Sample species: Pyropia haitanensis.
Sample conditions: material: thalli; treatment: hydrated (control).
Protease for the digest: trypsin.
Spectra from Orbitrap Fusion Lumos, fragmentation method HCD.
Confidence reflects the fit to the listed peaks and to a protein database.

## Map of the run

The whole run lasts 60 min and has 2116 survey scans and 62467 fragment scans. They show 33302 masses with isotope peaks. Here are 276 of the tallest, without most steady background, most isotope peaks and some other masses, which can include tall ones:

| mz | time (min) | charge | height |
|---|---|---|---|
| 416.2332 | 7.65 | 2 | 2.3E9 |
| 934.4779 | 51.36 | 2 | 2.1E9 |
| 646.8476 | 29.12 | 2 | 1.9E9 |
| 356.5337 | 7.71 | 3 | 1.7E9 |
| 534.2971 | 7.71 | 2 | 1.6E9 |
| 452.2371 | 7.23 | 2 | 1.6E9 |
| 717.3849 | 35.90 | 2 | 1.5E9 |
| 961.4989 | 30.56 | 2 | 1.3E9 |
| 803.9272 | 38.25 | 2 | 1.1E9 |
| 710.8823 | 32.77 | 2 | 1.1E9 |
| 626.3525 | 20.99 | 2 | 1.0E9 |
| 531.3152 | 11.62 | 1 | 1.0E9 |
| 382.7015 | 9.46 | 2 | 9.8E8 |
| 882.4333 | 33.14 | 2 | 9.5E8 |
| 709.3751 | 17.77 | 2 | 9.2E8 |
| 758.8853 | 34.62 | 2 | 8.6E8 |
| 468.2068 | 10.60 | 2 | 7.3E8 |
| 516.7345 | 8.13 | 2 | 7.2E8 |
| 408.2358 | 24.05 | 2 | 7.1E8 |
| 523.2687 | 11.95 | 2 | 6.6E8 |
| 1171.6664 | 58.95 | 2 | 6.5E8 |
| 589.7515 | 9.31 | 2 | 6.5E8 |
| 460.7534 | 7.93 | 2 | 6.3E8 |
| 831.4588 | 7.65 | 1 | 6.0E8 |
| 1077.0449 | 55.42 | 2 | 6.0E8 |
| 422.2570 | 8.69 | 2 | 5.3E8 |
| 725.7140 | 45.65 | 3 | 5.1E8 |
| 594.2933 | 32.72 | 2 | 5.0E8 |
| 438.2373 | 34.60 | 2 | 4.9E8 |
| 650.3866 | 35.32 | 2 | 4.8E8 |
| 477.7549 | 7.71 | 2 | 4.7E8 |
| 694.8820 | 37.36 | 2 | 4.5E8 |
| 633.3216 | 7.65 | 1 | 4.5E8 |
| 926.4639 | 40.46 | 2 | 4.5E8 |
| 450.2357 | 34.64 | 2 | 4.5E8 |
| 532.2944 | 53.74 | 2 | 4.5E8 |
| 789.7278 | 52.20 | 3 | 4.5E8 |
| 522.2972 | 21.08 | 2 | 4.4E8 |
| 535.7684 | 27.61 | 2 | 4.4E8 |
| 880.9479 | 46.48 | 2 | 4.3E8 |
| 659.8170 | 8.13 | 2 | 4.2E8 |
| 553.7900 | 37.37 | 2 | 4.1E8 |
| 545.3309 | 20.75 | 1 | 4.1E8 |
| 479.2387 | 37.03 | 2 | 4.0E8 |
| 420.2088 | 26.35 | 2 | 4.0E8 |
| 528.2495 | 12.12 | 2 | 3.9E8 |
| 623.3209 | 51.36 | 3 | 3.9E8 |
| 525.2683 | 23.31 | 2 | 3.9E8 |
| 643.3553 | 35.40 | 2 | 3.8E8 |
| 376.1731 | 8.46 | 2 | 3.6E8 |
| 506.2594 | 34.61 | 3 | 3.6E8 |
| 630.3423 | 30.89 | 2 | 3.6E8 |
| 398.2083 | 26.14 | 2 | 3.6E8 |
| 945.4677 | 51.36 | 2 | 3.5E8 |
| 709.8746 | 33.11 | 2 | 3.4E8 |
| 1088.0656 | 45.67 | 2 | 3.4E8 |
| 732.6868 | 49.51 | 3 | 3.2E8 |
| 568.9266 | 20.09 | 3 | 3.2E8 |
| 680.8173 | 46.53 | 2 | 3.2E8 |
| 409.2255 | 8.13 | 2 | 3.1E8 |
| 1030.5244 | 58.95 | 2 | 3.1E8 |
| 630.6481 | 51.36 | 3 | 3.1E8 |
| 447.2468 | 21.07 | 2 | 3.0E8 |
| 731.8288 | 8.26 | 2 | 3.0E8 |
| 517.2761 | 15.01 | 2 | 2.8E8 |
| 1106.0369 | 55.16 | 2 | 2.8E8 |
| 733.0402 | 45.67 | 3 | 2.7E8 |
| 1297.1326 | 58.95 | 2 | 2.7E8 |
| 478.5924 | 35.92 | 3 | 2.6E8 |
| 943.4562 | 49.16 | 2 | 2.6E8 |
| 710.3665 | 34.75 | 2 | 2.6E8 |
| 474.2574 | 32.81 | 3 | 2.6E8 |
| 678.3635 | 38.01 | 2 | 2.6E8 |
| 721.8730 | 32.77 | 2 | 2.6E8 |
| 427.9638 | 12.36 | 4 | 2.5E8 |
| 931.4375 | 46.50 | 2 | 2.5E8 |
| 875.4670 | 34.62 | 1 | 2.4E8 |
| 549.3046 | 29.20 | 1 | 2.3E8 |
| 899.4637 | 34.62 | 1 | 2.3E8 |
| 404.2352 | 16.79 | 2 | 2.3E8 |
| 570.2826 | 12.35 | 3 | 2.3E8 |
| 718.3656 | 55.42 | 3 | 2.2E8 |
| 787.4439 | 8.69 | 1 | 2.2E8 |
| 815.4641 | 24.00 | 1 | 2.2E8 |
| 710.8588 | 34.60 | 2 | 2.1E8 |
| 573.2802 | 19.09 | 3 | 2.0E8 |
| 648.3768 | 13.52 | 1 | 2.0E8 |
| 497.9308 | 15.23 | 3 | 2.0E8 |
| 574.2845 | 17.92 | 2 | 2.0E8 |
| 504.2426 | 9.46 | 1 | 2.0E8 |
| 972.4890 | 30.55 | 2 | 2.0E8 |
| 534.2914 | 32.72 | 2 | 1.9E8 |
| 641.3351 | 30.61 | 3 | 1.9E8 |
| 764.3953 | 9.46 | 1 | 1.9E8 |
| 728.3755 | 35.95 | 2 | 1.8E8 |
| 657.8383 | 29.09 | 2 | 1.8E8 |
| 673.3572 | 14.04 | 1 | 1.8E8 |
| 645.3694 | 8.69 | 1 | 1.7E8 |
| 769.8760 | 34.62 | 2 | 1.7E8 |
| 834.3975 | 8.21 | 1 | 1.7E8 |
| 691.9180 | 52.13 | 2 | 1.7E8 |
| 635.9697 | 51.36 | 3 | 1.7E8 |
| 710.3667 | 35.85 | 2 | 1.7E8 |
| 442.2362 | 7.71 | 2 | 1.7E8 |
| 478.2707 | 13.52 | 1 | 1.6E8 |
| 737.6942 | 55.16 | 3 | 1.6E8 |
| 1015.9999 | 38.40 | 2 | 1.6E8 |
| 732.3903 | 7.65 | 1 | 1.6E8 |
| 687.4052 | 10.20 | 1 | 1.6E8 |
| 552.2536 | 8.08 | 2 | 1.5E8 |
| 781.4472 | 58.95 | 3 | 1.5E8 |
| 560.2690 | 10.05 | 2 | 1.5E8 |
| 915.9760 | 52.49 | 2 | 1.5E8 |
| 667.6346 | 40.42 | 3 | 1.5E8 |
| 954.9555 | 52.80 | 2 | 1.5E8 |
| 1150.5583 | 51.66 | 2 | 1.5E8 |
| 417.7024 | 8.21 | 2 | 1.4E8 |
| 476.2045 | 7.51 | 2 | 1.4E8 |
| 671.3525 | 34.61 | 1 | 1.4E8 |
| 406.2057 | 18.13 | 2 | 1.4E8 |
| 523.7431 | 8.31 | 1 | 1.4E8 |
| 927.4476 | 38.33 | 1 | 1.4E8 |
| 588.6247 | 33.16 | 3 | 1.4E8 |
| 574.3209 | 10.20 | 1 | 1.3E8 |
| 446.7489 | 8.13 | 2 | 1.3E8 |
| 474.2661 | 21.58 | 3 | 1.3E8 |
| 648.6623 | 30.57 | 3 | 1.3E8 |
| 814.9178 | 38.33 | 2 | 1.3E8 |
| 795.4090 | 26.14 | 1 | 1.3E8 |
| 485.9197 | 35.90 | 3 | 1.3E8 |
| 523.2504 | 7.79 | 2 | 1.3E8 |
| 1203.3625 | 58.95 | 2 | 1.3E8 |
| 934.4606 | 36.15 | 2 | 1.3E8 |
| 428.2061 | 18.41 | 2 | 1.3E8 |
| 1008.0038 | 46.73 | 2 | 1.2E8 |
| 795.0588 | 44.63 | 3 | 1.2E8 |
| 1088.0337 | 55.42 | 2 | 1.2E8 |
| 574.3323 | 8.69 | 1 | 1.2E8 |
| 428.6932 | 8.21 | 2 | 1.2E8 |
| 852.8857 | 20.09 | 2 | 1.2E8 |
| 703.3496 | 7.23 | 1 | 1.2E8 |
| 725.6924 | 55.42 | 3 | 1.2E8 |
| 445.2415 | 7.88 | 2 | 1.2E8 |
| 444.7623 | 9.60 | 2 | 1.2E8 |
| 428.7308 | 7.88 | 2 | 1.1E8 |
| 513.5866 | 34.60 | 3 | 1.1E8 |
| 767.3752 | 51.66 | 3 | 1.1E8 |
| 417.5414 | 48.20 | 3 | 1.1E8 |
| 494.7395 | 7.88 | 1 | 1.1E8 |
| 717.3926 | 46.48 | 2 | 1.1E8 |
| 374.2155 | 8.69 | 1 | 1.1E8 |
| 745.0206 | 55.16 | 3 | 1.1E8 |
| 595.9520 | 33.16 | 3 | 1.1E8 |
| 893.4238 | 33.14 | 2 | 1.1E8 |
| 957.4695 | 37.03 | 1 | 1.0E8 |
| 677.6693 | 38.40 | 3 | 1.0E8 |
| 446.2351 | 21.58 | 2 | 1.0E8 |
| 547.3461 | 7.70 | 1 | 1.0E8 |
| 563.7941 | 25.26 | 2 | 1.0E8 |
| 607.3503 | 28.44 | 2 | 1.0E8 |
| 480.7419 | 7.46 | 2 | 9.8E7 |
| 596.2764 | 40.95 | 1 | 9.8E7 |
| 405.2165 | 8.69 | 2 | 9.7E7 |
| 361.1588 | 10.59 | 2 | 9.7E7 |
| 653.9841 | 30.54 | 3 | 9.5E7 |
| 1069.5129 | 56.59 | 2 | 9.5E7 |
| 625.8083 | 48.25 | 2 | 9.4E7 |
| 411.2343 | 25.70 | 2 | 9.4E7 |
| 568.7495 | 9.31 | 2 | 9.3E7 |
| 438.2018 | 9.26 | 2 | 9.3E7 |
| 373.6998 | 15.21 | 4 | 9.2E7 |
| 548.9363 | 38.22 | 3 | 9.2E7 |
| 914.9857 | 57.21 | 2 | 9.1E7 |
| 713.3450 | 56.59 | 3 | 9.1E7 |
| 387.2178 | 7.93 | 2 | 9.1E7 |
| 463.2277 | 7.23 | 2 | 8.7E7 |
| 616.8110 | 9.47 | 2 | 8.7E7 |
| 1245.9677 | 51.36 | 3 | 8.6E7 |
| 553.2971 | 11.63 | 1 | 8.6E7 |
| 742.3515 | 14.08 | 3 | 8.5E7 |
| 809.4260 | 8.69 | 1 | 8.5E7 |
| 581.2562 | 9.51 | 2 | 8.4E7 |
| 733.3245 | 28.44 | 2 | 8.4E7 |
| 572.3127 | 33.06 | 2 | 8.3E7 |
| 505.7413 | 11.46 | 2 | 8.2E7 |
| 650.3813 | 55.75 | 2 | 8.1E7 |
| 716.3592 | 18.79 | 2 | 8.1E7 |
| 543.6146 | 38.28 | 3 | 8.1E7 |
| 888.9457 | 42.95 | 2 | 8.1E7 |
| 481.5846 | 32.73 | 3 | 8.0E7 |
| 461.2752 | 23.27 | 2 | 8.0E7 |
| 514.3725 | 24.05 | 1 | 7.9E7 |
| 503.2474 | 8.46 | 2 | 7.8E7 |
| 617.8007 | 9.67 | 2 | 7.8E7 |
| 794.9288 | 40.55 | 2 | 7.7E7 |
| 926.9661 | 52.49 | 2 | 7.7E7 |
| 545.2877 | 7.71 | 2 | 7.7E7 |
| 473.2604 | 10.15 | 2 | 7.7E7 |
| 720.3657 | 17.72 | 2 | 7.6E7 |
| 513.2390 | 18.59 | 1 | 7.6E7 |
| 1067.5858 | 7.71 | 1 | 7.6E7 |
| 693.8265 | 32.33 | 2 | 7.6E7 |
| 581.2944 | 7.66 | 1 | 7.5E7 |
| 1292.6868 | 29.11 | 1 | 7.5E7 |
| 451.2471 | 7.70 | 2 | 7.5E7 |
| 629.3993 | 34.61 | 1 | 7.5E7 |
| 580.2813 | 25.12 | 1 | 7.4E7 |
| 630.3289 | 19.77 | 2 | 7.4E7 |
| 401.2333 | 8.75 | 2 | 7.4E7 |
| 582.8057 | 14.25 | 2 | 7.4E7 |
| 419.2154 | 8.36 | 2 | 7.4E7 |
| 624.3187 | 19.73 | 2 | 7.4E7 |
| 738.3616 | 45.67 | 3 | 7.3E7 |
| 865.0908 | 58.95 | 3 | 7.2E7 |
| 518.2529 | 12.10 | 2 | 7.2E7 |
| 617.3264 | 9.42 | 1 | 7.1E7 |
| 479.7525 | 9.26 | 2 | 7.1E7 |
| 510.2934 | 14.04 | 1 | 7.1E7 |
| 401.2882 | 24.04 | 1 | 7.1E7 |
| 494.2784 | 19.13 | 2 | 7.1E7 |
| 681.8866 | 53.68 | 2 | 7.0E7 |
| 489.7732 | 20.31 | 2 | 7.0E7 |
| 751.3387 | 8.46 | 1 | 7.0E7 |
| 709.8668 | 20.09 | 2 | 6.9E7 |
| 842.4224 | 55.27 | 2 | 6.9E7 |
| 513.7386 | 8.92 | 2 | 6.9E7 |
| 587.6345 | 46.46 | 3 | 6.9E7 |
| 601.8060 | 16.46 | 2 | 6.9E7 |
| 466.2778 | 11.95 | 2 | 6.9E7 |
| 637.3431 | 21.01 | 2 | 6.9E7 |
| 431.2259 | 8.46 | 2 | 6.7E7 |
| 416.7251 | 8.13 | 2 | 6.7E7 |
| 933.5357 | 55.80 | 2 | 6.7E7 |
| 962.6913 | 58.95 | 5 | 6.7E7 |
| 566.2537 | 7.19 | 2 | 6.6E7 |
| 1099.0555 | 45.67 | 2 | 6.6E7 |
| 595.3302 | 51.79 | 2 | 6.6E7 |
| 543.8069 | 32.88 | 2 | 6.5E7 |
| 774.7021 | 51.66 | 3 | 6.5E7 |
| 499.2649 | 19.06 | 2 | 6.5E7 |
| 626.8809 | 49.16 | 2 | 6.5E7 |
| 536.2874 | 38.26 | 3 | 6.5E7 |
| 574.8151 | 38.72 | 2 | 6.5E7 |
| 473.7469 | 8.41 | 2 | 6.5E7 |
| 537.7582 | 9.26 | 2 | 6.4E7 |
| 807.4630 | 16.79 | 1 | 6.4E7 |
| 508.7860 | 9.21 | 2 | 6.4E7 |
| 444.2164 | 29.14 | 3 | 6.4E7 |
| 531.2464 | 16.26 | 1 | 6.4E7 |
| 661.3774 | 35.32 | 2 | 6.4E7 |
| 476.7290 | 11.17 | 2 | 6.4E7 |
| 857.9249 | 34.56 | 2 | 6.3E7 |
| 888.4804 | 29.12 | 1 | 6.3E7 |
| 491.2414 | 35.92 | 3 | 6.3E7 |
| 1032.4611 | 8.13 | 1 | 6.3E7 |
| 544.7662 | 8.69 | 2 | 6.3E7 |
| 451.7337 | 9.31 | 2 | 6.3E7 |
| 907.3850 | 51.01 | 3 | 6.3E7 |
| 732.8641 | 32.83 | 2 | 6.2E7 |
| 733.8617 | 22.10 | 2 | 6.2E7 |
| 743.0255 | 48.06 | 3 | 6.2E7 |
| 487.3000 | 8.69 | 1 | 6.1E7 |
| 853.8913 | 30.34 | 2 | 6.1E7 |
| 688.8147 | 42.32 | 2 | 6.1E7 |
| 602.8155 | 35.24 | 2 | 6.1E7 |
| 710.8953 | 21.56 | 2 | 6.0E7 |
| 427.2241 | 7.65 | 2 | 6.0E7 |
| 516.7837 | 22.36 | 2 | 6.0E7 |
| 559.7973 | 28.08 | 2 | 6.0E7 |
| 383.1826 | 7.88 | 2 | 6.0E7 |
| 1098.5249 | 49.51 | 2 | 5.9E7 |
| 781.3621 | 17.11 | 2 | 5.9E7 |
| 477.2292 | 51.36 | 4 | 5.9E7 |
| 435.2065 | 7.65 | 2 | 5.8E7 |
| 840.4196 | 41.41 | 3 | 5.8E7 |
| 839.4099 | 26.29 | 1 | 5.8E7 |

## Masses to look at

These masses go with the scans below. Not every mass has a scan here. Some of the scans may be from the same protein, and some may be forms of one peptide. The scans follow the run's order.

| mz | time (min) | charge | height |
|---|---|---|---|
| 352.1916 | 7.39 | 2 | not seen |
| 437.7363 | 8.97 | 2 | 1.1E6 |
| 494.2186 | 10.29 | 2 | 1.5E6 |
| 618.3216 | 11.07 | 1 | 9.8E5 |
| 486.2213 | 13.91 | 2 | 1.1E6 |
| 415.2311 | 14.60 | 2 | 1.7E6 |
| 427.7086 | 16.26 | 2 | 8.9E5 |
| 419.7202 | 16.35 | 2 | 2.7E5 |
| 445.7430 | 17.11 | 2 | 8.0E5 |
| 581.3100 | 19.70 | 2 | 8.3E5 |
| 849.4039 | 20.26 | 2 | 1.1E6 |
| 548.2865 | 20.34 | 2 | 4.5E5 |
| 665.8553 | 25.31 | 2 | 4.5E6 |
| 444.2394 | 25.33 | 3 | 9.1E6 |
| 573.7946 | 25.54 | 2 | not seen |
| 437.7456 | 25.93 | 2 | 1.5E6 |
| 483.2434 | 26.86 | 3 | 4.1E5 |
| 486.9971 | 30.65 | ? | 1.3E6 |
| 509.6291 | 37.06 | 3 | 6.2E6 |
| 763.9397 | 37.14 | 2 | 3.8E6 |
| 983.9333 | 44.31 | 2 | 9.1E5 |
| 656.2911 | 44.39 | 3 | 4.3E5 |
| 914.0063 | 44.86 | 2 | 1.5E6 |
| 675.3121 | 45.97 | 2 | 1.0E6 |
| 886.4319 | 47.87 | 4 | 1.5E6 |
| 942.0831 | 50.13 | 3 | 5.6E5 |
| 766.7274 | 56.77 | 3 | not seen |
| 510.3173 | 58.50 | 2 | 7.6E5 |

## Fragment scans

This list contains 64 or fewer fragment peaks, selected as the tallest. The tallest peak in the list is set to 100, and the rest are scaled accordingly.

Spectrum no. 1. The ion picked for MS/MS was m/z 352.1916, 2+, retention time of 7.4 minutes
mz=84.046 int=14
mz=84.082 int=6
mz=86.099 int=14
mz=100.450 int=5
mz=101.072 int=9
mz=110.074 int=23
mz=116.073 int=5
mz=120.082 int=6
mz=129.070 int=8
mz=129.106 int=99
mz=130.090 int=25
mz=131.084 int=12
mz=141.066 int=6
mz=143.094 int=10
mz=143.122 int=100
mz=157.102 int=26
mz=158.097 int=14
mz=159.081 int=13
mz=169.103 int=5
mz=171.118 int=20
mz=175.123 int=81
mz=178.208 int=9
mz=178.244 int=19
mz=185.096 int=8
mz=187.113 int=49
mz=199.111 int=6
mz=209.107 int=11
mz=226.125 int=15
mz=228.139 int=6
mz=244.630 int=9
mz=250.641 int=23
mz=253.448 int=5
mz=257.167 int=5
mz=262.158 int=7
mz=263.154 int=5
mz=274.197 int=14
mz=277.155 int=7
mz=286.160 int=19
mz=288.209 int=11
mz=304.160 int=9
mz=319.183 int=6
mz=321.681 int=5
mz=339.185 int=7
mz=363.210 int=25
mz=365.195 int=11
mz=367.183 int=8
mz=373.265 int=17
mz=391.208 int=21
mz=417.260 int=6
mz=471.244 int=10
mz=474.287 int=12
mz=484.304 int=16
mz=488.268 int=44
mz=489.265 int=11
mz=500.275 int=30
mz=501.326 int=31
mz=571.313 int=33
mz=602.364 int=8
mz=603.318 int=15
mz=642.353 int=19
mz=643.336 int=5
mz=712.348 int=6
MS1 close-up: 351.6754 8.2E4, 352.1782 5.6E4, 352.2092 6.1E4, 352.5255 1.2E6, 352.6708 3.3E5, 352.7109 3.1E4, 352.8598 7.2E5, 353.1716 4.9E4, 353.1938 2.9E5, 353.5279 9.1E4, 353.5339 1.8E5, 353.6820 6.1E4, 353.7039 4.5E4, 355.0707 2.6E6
Fragment assignments: none made
First choice: unidentified

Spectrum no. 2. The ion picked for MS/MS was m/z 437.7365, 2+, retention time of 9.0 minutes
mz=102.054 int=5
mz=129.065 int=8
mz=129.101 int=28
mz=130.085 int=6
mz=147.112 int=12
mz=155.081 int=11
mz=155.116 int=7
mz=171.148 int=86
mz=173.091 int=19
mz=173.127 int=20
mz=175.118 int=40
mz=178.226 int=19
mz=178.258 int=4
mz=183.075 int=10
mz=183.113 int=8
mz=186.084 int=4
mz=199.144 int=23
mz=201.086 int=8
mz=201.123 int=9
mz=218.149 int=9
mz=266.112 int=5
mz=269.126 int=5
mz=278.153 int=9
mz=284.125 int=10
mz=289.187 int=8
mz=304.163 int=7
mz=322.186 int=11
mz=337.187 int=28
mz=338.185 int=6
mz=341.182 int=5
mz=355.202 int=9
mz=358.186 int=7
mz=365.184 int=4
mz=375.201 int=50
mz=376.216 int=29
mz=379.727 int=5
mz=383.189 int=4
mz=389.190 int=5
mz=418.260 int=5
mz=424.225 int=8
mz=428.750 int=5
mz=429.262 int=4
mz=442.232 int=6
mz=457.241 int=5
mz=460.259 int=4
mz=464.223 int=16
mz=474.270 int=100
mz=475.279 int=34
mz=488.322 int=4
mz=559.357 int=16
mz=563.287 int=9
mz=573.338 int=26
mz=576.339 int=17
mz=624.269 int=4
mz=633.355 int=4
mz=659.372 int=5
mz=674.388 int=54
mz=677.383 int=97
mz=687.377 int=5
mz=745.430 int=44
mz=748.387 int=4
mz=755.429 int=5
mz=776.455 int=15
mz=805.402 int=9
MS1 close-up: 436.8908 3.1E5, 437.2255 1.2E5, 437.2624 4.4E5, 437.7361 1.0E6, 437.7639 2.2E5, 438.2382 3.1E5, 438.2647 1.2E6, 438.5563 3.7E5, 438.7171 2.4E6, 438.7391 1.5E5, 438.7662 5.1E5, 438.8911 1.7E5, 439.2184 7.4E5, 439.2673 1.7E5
Fragment assignments:
102.054 a(1)
173.091 a(2)
175.118 y(1)
183.075 b(2)-18
201.086 b(2)
284.125 b(3)-18
304.163 y(2)
375.201 y(3)
383.189 b(4)-18
457.241 y(4)-17
474.270 y(4)
573.338 y(5)
674.388 y(6)
745.430 y(7)
First choice: EATVVAER
Confidence: confident, 99%

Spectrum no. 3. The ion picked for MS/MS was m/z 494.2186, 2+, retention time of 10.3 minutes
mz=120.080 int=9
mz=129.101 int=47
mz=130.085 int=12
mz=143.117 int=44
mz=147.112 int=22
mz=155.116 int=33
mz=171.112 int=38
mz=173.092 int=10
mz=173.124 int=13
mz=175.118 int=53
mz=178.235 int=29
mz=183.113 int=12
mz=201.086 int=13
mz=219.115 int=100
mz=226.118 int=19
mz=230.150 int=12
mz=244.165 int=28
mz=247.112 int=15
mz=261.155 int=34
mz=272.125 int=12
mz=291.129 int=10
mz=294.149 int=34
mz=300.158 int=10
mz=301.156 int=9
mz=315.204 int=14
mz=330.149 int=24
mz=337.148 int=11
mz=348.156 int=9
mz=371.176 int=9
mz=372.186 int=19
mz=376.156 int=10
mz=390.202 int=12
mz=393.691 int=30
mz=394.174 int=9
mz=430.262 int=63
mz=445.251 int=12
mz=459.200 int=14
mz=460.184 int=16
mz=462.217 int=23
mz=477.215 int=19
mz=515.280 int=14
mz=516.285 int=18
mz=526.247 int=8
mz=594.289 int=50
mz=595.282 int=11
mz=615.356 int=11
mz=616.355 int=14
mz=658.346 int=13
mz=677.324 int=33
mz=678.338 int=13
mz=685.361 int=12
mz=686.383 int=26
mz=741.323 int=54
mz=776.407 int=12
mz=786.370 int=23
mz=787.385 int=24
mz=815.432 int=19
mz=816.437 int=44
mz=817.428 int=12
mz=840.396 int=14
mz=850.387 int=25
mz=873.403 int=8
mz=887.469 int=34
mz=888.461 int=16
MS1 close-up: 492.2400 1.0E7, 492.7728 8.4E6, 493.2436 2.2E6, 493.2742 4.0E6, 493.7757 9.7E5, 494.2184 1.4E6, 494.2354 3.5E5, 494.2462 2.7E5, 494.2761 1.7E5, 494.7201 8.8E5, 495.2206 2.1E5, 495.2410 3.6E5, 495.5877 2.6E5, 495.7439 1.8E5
Fragment assignments:
120.080 imm(F)
129.101 y(1)-18
130.085 y(1)-17
147.112 y(1)
183.113 b(2)-64
219.115 a(2)
247.112 b(2)
261.155 y(2)
330.149 b(3)-64
372.186 y(3)-18
390.202 y(3)
462.217 precursor-64(2+)
594.289 y(5)
677.324 y(6)-64
741.323 y(6)
840.396 y(7)
First choice: M(ox)VM(ox)GFENK
Confidence: confident, 99%

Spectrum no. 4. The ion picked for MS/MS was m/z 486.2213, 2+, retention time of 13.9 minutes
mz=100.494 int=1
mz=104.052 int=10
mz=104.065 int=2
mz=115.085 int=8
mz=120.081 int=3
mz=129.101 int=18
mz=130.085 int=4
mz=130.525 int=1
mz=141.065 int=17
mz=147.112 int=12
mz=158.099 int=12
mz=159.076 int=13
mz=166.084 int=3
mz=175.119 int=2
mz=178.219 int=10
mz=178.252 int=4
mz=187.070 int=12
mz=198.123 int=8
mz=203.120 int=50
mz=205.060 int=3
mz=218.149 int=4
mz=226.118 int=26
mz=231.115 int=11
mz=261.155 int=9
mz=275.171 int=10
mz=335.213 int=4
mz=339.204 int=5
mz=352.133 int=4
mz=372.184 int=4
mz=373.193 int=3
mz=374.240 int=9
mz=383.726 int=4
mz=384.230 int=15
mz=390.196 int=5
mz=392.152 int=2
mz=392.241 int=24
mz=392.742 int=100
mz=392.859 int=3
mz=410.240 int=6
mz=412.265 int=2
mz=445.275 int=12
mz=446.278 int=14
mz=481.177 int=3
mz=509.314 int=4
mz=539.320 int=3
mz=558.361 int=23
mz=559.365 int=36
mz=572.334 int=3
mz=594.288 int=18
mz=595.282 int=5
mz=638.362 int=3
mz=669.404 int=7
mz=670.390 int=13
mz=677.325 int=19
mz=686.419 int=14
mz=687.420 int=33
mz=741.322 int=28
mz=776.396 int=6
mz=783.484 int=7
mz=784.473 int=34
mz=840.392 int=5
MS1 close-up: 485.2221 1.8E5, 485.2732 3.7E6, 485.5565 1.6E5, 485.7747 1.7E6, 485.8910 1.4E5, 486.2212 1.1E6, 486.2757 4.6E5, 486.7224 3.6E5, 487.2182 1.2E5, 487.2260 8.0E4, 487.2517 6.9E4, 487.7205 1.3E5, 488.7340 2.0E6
Against scan 3, the neutral mass is about 15.99 Da lighter. Shared peaks include that scan's y(1), y(2), y(3), y(5), y(6) and y(7). Moved by the same mass: scan 3's b(2) to 231.115.
Fragment assignments:
104.052 imm(M)
120.081 imm(F)
129.101 y(1)-18
130.085 y(1)-17
147.112 y(1)
203.120 a(2)
231.115 b(2)
261.155 y(2)
352.133 internal M(ox)GF
372.184 y(3)-18
390.196 y(3)
481.177 internal M(ox)GFE
594.288 y(5)
677.325 y(6)-64
741.322 y(6)
776.396 y(7)-64
840.392 y(7)
First choice: MVM(ox)GFENK
Confidence: confident, 99%
Likely interfering peptide: ADPQLAVGAK [z=2] - b(2) 187.070, y(2) 218.149, y(3) 275.171, y(4) 374.240, y(5) 445.275, y(6) 558.361, y(7) 686.419

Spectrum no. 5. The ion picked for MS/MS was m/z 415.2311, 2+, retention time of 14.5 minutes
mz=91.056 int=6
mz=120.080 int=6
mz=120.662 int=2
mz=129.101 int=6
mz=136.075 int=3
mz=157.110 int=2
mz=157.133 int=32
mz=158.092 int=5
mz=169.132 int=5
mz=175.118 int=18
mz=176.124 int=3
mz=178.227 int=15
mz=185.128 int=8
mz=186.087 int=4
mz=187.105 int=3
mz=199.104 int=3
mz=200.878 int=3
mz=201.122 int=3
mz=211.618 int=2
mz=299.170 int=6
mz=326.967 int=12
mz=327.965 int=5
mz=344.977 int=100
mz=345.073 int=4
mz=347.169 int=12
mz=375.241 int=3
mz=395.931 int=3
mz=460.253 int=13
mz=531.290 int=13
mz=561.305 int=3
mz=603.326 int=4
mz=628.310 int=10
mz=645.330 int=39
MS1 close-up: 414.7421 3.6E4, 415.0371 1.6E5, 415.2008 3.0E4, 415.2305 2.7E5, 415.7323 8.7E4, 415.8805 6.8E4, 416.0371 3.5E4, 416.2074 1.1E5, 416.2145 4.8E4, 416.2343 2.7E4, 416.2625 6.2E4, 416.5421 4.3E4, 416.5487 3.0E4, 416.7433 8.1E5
Fragment assignments:
157.110 y(1)-18
157.133 a(2)
158.092 y(1)-17
175.118 y(1)
185.128 b(2)
186.087 internal NA
299.170 b(3)
347.169 y(3)
460.253 y(4)
531.290 y(5)
628.310 y(6)-17
645.330 y(6)
First choice: ALNALGDR
Confidence: confident, 98%

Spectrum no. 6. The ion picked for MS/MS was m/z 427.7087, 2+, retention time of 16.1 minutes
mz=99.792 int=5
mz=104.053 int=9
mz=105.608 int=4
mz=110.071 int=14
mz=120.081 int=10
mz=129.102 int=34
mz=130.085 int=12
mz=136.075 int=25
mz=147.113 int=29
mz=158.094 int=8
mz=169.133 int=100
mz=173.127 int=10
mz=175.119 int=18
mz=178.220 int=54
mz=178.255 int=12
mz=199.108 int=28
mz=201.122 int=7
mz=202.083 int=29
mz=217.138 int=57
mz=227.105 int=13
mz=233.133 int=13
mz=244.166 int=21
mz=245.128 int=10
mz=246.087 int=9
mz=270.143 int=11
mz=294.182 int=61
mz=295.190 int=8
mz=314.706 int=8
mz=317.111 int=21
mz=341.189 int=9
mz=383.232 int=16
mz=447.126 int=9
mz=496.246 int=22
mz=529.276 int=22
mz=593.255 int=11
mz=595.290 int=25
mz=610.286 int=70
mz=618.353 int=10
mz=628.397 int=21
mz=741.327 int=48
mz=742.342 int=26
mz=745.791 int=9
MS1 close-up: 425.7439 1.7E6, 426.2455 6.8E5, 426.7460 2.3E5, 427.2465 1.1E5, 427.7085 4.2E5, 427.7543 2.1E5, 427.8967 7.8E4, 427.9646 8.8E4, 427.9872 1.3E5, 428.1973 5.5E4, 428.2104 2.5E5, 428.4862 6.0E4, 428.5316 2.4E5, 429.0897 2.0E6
Fragment assignments:
104.053 imm(M)
120.081 imm(F)
129.102 y(1)-18
130.085 y(1)-17
147.113 y(1)
217.138 a(2)
245.128 b(2)
294.182 y(2)
317.111 internal NSD
496.246 y(4)
593.255 y(5)-17
610.286 y(5)
741.327 y(6)
First choice: LMNSDFK
Confidence: probable, 90%

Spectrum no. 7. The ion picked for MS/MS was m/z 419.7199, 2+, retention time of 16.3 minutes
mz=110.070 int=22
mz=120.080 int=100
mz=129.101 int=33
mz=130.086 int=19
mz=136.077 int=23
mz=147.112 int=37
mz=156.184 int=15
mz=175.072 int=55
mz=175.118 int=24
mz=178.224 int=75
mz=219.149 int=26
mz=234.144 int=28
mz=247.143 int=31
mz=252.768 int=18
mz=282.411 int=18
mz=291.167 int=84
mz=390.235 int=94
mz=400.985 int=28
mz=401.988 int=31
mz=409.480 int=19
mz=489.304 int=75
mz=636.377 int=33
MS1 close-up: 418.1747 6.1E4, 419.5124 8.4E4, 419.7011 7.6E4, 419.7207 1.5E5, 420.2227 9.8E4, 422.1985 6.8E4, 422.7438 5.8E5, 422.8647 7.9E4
Fragment assignments:
120.080 imm(F)
129.101 y(1)-18
130.086 y(1)-17
147.112 y(1)
175.072 a(2)
219.149 internal FV-28
234.144 y(2)
247.143 internal FV
291.167 y(3)
390.235 y(4)
489.304 y(5)
636.377 y(6)
First choice: DSFVVGSK
Confidence: confident, 98%

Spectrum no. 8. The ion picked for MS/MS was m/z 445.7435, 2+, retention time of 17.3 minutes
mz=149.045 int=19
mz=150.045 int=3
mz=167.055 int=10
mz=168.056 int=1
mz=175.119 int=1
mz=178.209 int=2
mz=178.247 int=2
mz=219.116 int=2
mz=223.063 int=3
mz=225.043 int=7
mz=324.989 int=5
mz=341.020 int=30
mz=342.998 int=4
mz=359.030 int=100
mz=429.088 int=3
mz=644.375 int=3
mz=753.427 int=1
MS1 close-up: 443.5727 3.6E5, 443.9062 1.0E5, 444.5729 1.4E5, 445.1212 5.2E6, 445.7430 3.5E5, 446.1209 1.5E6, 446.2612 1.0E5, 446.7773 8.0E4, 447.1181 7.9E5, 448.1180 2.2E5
Fragment assignments:
175.119 y(1)
219.116 a(2)
644.375 y(5)
First choice: M(ox)VLNEIR
Confidence: probable, 90%

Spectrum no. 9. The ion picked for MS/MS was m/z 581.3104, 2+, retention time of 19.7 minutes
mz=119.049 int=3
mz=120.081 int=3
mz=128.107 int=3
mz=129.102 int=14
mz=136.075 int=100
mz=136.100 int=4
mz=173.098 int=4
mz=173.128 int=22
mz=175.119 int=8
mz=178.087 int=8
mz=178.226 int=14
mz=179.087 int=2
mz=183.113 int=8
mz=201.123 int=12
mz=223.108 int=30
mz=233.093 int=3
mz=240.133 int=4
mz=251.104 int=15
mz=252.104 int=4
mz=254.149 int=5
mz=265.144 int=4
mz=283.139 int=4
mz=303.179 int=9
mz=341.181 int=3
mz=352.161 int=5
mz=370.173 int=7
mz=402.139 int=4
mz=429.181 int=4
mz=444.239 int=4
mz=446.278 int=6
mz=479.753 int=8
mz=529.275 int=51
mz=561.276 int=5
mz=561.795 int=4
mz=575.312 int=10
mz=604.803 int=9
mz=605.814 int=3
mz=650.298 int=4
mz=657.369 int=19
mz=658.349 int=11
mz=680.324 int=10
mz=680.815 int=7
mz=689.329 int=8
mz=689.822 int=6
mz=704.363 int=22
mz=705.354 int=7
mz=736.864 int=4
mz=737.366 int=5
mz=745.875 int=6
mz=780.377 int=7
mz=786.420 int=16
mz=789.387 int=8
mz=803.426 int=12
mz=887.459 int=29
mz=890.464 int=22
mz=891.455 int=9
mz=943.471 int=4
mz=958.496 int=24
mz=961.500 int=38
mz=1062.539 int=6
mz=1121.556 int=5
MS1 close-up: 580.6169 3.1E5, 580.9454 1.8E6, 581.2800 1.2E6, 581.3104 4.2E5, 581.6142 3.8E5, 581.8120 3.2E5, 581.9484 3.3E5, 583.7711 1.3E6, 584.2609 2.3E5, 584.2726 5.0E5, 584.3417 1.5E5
Fragment assignments:
173.128 a(2)
175.119 y(1)
183.113 b(2)-18
201.123 b(2)
254.149 b(3)-18
341.181 b(4)-18
446.278 y(4)
575.312 y(5)
704.363 y(6)
803.426 y(7)
890.464 y(8)
943.471 y(9)-18
961.500 y(9)
1062.539 y(10)
First choice: VTASVEESLAR
Confidence: confident, 99%

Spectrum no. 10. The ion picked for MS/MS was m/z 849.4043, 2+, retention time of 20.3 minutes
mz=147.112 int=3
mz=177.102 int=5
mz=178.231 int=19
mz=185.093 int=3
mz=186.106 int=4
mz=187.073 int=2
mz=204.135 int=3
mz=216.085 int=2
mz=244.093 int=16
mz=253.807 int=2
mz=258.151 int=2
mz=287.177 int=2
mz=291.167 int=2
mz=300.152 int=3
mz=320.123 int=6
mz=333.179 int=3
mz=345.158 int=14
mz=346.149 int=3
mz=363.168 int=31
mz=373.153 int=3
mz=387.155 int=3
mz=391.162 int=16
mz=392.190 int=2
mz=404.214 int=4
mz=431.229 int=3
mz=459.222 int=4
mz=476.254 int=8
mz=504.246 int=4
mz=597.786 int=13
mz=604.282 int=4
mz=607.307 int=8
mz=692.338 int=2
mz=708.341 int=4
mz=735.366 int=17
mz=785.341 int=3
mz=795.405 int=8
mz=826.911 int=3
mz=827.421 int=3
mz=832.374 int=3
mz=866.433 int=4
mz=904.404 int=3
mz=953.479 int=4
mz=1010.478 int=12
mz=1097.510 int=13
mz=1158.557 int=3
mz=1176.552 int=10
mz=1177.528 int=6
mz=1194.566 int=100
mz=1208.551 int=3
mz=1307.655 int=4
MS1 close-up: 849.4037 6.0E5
Fragment assignments:
147.112 y(1)
185.093 internal PS
187.073 b(2)
244.093 b(3)
291.167 y(3)
320.123 internal DGF
363.168 a(4)
373.153 b(4)-18
391.162 b(4)
476.254 a(5)
504.246 b(5)
597.786 y(13)(2+)
607.307 y(6)
832.374 b(9)
866.433 y(9)
1010.478 y(11)
1097.510 y(12)
1176.552 y(13)-18
1177.528 y(13)-17
1194.566 y(13)
1307.655 y(14)
First choice: ADGFIPSGSASTSQTGSK
Confidence: confident, 99%

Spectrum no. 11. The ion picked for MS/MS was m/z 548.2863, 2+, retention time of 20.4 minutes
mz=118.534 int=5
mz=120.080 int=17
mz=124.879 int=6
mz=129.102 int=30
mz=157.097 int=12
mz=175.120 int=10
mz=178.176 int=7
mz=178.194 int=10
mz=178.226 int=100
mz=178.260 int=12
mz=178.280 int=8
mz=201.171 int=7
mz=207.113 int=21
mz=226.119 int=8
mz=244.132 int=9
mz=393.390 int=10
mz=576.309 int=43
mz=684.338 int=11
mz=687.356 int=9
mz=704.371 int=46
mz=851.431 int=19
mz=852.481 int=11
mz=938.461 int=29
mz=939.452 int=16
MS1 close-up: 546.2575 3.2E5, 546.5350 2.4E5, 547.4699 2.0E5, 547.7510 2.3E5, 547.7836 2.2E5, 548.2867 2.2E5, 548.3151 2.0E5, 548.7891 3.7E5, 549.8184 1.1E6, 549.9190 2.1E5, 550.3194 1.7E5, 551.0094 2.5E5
Fragment assignments:
120.080 imm(F)
129.102 a(2)
157.097 b(2)
175.120 y(1)
226.119 b(3)-18
244.132 b(3)
576.309 y(5)
704.371 y(6)
851.431 y(7)
938.461 y(8)
First choice: GVSFQSSNLR picked at isotope +1
Confidence: confident, 99%

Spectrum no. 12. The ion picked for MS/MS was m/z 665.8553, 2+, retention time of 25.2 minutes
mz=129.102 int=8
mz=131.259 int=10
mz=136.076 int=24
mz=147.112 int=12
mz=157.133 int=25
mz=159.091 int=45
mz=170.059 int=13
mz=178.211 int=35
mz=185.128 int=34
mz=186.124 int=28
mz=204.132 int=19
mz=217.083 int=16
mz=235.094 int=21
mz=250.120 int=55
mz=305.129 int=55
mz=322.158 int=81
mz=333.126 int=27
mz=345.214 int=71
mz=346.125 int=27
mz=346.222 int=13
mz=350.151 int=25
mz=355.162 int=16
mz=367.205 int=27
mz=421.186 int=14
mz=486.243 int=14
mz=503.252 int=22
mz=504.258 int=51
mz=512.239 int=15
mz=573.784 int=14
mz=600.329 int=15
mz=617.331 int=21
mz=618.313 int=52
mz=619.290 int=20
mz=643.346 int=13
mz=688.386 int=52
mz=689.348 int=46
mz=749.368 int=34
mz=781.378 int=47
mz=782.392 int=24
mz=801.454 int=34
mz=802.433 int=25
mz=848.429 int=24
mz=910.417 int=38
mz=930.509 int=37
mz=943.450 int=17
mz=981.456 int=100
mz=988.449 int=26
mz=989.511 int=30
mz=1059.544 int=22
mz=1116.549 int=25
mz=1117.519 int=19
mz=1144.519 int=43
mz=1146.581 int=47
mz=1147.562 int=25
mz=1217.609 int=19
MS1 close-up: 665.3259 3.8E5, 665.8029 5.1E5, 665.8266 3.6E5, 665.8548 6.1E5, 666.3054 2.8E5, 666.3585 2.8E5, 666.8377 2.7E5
Fragment assignments:
129.102 y(1)-18
136.076 imm(Y)
147.112 y(1)
157.133 a(2)
185.128 b(2)
186.124 y(2)-18
204.132 y(2)
346.125 internal SEE
367.205 y(3)
486.243 y(4)-18
504.258 y(4)
512.239 b(5)-18
573.784 y(10)(2+)
617.331 y(5)
688.386 y(6)
801.454 y(7)
930.509 y(8)
1059.544 y(9)
1146.581 y(10)
1217.609 y(11)
First choice: LASEELAIHYGK
Confidence: confident, 99%

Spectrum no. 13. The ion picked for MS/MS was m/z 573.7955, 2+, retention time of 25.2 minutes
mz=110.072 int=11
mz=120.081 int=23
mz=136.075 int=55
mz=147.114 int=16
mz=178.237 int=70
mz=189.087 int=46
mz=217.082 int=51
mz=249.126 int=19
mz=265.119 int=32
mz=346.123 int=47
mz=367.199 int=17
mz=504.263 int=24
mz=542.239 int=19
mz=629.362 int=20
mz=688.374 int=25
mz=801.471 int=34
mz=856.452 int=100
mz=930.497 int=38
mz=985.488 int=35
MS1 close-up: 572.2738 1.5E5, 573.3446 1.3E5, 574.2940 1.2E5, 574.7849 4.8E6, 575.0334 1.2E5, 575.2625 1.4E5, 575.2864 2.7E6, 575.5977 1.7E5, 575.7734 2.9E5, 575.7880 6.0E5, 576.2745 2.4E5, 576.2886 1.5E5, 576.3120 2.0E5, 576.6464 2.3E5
Against scan 12, the neutral mass is about 184.12 Da lighter. The peaks in common include scan 12's y(1), y(3), y(4), y(6), y(7) and y(8).
Fragment assignments:
110.072 imm(H)
136.075 imm(Y)
147.114 y(1)
189.087 a(2)
217.082 b(2)
346.123 b(3)
367.199 y(3)
504.263 y(4)
688.374 y(6)
801.471 y(7)
930.497 y(8)
First choice: SEELAIHYGK
Confidence: confident, 99%

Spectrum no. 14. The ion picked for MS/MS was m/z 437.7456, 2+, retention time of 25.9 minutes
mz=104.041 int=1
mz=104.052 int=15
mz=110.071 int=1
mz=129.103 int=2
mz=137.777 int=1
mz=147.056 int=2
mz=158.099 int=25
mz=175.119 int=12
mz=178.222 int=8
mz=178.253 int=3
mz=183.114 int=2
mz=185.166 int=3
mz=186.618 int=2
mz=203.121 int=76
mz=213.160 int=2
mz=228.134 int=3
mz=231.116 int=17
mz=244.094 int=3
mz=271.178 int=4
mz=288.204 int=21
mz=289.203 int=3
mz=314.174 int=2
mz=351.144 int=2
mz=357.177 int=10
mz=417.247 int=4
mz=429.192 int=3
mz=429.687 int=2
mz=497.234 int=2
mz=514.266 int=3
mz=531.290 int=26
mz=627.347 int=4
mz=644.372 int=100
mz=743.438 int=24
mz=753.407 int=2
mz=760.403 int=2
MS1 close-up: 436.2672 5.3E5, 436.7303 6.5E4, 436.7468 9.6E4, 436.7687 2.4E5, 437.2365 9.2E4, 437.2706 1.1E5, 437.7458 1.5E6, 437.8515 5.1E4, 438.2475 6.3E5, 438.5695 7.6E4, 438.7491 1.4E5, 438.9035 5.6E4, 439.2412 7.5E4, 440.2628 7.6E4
Fragment assignments:
104.052 imm(M)
175.119 y(1)
185.166 internal VL-28
203.121 a(2)
213.160 internal VL
228.134 internal LN
231.116 b(2)
244.094 internal NE
271.178 y(2)-17
288.204 y(2)
314.174 y(5)-17(2+)
357.177 internal LNE
417.247 y(3)
514.266 y(4)-17
531.290 y(4)
627.347 y(5)-17
644.372 y(5)
743.438 y(6)
First choice: MVLNEIR
Confidence: confident, 99%

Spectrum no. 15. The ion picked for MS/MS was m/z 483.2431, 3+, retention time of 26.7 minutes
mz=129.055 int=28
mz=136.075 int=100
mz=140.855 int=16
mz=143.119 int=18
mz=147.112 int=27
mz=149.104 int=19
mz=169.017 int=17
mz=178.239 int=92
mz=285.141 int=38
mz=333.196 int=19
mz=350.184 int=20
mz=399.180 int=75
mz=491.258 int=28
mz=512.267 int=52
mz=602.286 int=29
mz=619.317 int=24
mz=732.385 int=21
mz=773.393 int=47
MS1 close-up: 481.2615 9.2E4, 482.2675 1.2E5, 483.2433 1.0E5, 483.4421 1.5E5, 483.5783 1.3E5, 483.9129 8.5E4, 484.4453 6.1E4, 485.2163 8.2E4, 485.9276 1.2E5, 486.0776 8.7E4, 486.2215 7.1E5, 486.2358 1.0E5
Fragment assignments:
136.075 imm(Y)
147.112 y(1)
333.196 y(2)
399.180 b(3)
491.258 y(4)
512.267 b(4)
602.286 y(5)-17
619.317 y(5)
773.393 y(7)
First choice: FHNIYGPQGTWK
Confidence: confident, 99%

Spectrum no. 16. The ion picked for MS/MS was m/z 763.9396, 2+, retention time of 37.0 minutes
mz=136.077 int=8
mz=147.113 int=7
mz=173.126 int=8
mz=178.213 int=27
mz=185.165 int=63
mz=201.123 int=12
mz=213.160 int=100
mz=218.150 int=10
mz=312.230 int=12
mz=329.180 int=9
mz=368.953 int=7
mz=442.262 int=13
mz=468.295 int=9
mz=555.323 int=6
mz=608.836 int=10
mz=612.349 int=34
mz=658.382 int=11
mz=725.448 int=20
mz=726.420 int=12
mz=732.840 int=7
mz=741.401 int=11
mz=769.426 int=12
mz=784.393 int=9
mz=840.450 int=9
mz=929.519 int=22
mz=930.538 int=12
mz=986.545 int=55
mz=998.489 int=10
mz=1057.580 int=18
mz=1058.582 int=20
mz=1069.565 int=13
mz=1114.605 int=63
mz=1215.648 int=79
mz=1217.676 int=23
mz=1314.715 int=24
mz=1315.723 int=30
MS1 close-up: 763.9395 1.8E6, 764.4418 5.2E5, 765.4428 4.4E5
Fragment assignments:
147.113 y(1)
185.165 a(2)
201.123 y(2)-17
213.160 b(2)
218.150 y(2)
312.230 b(3)
329.180 internal VTGA
468.295 y(4)
555.323 y(5)
612.349 y(6)
929.519 y(9)
986.545 y(10)
1057.580 y(11)
1058.582 y(11) 13C
1114.605 y(12)
1215.648 y(13)
1314.715 y(14)
1315.723 y(14) 13C
First choice: VLVTGAGGFIGSHLAK
Confidence: confident, 99%

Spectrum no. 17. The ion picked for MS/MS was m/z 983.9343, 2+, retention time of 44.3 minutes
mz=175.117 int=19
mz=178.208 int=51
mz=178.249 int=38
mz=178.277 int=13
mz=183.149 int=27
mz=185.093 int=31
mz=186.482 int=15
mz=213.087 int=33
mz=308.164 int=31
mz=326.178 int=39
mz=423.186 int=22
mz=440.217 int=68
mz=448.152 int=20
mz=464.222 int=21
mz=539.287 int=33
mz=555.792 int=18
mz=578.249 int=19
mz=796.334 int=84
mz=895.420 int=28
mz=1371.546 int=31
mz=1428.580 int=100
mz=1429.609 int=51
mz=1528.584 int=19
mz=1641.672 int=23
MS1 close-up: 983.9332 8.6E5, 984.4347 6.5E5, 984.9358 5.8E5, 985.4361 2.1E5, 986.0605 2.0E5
Fragment assignments:
185.093 a(2)
213.087 b(2)
308.164 b(3)-18
423.186 b(4)-17
440.217 b(4)
448.152 internal SMND
464.222 y(4)
539.287 b(5)
578.249 y(5)
796.334 y(7)
1371.546 y(12)
1428.580 y(13)
1641.672 y(15)
First choice: DPLNVGSEEMVSMNDMAK
Confidence: probable, 90%

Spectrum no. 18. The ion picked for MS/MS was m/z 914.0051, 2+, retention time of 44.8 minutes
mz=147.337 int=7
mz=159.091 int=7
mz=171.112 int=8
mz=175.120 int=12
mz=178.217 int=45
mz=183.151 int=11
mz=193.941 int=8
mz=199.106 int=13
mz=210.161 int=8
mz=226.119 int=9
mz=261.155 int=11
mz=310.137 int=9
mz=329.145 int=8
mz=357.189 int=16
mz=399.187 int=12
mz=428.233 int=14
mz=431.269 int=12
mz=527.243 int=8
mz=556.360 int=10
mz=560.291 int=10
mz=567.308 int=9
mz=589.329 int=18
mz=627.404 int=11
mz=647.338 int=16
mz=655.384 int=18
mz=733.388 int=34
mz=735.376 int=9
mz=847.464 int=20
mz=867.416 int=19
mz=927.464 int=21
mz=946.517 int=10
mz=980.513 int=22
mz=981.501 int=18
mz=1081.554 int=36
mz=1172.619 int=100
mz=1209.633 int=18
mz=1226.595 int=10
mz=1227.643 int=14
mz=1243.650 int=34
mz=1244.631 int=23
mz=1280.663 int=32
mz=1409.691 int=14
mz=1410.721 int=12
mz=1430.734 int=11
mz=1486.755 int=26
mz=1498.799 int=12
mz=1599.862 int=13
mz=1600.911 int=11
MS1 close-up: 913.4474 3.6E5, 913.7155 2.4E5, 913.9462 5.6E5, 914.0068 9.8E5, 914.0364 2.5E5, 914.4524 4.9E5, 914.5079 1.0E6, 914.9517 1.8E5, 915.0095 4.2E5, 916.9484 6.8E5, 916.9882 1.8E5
Fragment assignments: none made
First choice: none found

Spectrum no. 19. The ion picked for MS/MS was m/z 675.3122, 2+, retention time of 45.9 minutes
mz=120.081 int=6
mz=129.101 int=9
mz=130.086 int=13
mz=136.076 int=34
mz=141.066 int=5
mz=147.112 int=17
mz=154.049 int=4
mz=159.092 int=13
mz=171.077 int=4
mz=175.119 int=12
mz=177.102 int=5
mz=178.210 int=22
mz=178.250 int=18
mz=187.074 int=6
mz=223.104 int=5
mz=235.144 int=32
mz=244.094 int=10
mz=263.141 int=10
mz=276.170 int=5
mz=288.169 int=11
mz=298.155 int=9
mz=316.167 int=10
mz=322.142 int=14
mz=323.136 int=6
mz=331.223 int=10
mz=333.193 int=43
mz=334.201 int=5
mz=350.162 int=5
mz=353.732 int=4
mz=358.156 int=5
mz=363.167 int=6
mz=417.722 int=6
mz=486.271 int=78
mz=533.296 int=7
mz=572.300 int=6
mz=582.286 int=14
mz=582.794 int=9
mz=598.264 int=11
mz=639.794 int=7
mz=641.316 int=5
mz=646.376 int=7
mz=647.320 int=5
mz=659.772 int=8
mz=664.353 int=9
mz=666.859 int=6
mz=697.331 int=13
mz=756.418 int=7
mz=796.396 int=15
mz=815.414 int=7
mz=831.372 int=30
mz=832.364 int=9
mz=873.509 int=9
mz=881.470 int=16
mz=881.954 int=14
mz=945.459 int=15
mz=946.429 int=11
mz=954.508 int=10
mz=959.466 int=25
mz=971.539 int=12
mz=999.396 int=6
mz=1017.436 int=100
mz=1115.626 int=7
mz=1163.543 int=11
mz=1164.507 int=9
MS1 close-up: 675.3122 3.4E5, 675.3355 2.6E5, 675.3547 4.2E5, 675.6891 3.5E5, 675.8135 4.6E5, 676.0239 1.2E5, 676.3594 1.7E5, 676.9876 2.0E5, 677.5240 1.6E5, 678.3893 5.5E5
Fragment assignments:
120.081 imm(F)
129.101 y(1)-18
130.086 y(1)-17
136.076 imm(Y)
147.112 y(1)
159.092 imm(W)
187.074 b(2)
235.144 internal YV-28
244.094 b(3)
263.141 internal YV
316.167 y(2)-17
333.193 y(2)
582.286 y(10)(2+)
598.264 y(5)
639.794 y(11)(2+)
697.331 y(6)
796.396 y(7)
959.466 y(8)
1017.436 b(10)
1163.543 y(10)
First choice: ADGFYVVGADWK with a sodium ion in place of a proton (+21.982 Da) (unlocalised)
Confidence: probable, 90%

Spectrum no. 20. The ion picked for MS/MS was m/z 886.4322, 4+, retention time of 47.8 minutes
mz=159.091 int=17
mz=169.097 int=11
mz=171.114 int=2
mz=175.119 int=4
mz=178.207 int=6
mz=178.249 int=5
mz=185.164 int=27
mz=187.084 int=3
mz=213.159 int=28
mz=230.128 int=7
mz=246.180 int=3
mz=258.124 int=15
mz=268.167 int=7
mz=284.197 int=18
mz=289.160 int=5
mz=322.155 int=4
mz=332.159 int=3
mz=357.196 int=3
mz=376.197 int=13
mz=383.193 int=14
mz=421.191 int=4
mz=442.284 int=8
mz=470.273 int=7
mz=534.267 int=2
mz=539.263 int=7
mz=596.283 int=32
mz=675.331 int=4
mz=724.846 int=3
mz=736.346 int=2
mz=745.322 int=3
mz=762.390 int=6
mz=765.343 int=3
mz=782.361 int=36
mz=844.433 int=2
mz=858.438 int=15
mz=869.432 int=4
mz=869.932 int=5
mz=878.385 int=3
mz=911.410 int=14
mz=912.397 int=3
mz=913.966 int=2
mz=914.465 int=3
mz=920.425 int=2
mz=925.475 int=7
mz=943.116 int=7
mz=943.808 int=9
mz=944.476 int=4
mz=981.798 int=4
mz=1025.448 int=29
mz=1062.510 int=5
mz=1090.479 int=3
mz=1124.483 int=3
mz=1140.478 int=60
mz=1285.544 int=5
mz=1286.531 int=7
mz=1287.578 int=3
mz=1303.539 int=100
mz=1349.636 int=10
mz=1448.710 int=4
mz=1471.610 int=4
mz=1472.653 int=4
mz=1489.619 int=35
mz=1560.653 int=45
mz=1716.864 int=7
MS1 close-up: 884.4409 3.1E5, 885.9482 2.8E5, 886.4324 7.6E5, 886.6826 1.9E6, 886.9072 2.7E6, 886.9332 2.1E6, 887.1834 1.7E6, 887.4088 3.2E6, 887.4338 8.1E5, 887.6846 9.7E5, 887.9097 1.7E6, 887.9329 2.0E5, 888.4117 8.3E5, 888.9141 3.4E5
Fragment assignments: none made
First choice: unidentified
Several fragments fit a peptide of similar m/z: LVAWYDNEWGYSNR [z=2] - y(1) 175.119, b(2) 213.159, b(3) 284.197, y(2) 289.160, y(3) 376.197, b(4) 470.273, y(5) 596.283, y(6) 782.361, y(8) 1025.448, y(9) 1140.478, y(10) 1303.539, y(11) 1489.619, y(12) 1560.653

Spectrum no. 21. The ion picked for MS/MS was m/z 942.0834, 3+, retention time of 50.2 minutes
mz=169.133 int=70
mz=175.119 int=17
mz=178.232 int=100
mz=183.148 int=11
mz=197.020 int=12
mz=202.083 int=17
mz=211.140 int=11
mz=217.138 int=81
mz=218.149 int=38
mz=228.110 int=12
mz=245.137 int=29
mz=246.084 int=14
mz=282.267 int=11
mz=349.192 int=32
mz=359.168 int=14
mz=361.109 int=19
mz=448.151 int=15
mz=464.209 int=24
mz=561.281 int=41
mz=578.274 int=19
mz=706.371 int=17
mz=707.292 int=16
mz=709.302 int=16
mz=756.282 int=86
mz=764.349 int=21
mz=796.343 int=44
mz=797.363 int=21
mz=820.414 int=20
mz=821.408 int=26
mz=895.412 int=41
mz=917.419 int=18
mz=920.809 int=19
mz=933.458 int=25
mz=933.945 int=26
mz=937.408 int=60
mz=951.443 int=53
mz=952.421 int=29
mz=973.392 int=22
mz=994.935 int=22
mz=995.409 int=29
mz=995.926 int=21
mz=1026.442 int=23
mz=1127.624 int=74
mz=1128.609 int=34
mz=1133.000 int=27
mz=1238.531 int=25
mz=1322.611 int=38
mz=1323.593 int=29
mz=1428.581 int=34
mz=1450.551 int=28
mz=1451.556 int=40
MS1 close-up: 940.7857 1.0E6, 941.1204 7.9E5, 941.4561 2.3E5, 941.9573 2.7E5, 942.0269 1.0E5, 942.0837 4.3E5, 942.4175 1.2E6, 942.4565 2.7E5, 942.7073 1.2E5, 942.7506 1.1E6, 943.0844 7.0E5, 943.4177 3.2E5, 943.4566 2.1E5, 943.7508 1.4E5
Fragment assignments:
217.138 a(2)
218.149 y(2)
245.137 b(2)
349.192 y(3)
359.168 b(3)
448.151 internal MNSD
464.209 y(4)
709.302 y(6)
796.343 y(7)
895.412 y(8)
937.408 y(17)(2+)
951.443 b(8)
994.935 y(18)(2+)
1026.442 y(9)
1238.531 b(22)(2+)
1450.551 y(13)
1451.556 y(13) 13C
First choice: LMNSDFKDPLNVGSEEMVSMNDMAK + a sodium ion in place of a proton (+21.982 Da) (site open)
Confidence: probable, 90%

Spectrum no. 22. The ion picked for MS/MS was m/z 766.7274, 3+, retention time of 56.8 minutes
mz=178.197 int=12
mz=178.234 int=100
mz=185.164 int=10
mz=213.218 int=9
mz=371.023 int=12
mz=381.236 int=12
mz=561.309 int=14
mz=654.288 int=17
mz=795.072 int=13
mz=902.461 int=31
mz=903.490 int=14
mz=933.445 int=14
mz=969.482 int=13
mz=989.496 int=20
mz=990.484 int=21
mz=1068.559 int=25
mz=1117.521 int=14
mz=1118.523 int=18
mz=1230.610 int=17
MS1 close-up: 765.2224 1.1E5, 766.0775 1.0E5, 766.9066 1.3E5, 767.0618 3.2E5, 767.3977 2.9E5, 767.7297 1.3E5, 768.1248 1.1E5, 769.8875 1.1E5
Fragment assignments:
561.309 y(5)
969.482 b(8)
1068.559 b(9)
1117.521 y(10)
1118.523 y(10) 13C
1230.610 y(11)
First choice: KPTMPWDIVIQSPEDIAAMR
Confidence: possible, 60%
Close rivals: none of these (possible, 40%)

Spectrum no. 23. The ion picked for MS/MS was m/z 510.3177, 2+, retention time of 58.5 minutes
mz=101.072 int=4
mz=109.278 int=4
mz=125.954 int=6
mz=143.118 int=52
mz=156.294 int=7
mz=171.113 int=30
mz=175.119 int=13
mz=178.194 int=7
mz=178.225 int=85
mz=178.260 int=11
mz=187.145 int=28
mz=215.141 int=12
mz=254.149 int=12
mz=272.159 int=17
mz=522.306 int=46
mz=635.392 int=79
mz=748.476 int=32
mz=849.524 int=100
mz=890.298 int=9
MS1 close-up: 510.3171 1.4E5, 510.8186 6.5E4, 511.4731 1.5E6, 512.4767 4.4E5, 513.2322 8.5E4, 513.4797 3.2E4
Fragment assignments:
143.118 a(2)
171.113 b(2)
175.119 y(1)
187.145 internal TL-28
215.141 internal TL
254.149 b(3)-18
272.159 b(3)
522.306 y(4)
635.392 y(5)
748.476 y(6)
849.524 y(7)
First choice: AVTLLSFLR
Confidence: confident, 99%

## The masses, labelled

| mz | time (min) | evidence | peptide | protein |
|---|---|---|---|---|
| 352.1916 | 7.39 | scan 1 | unknown | - |
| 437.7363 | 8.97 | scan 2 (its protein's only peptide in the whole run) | EATVVAER | Uncharacterized protein (A0ACC3CFX0) (rests on one peptide) |
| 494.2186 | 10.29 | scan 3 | M(ox)VM(ox)GFENK | Uncharacterized protein (A0ACC3BVT1) |
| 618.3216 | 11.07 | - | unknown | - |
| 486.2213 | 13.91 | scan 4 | MVM(ox)GFENK | Uncharacterized protein (A0ACC3BVT1) |
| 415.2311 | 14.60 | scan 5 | ALNALGDR | Uncharacterized protein (A0ACC3CE24) |
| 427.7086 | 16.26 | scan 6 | LMNSDFK | Uncharacterized protein (A0ACC3BVT1) |
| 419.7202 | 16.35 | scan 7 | DSFVVGSK | Uncharacterized protein (A0ACC3CFV5) |
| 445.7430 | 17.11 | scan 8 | M(ox)VLNEIR | Uncharacterized protein (A0ACC3CE24) |
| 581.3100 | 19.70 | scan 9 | VTASVEESLAR | Uncharacterized protein (A0ACC3CFV5) |
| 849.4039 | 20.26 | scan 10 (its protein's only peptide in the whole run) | ADGFIPSGSASTSQTGSK | Uncharacterized protein (A0ACC3BKD1) (rests on one peptide) |
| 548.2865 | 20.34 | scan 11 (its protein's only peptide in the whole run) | GVSFQSSNLR picked at isotope +1 | Uncharacterized protein (A0ACC3BKD1) (rests on one peptide) |
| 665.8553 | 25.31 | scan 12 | LASEELAIHYGK | Uncharacterized protein (A0ACC3BVT1) |
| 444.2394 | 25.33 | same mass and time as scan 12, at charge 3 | LASEELAIHYGK | Uncharacterized protein (A0ACC3BVT1) |
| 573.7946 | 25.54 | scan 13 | SEELAIHYGK | Uncharacterized protein (A0ACC3BVT1) |
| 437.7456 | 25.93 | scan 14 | MVLNEIR | Uncharacterized protein (A0ACC3CE24) |
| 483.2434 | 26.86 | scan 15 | FHNIYGPQGTWK | Uncharacterized protein (A0ACC3BVT1) |
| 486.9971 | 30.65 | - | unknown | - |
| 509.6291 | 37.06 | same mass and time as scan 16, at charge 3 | VLVTGAGGFIGSHLAK | Uncharacterized protein (A0ACC3BVT1) |
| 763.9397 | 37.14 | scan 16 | VLVTGAGGFIGSHLAK | Uncharacterized protein (A0ACC3BVT1) |
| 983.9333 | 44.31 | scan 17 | DPLNVGSEEMVSMNDMAK | Uncharacterized protein (A0ACC3BVT1) |
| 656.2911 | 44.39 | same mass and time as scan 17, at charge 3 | DPLNVGSEEMVSMNDMAK | Uncharacterized protein (A0ACC3BVT1) |
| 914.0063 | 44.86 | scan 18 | unknown | - |
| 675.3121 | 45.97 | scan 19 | ADGFYVVGADWK, carrying a sodium ion in place of a proton (+21.982 Da) at an undetermined site | Uncharacterized protein (A0ACC3BVT1) |
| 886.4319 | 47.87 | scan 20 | unknown | - |
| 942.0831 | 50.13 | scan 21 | LMNSDFKDPLNVGSEEMVSMNDMAK and a sodium ion in place of a proton (+21.982 Da), position not fixed by the fragments | Uncharacterized protein (A0ACC3BVT1) |
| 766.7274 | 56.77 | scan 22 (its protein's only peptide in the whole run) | KPTMPWDIVIQSPEDIAAMR (uncertain) | Uncharacterized protein (A0ACC3BXM7), if the peptide is right (rests on one peptide) |
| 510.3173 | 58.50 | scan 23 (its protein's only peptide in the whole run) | AVTLLSFLR | Uncharacterized protein (A0ACC3BNN6) (rests on one peptide) |

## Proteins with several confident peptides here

- Scans 3, 4, 6, 12, 13, 15, 16, 17, 19 and 21: 9 peptides of Uncharacterized protein (I4F81_004371, A0ACC3BVT1, Pyropia yezoensis). These scans cover residues 8-23, 27-38, 157-168, 179-190 and 236-268 of its 351 residues.
- Scans 5, 8 and 14: 2 peptides of Uncharacterized protein (I4F81_010588, A0ACC3CE24, Pyropia yezoensis). These scans cover residues 101-107 and 114-121 of its 183 residues.
- Scans 7 and 9: 2 peptides of Uncharacterized protein (I4F81_011536, A0ACC3CFV5, Pyropia yezoensis). These scans cover residues 89-96 and 112-122 of its 328 residues.
- Scans 10 and 11: 2 peptides of Uncharacterized protein (I4F81_000687, A0ACC3BKD1, Pyropia yezoensis). These scans cover residues 12-29 and 50-59 of its 164 residues.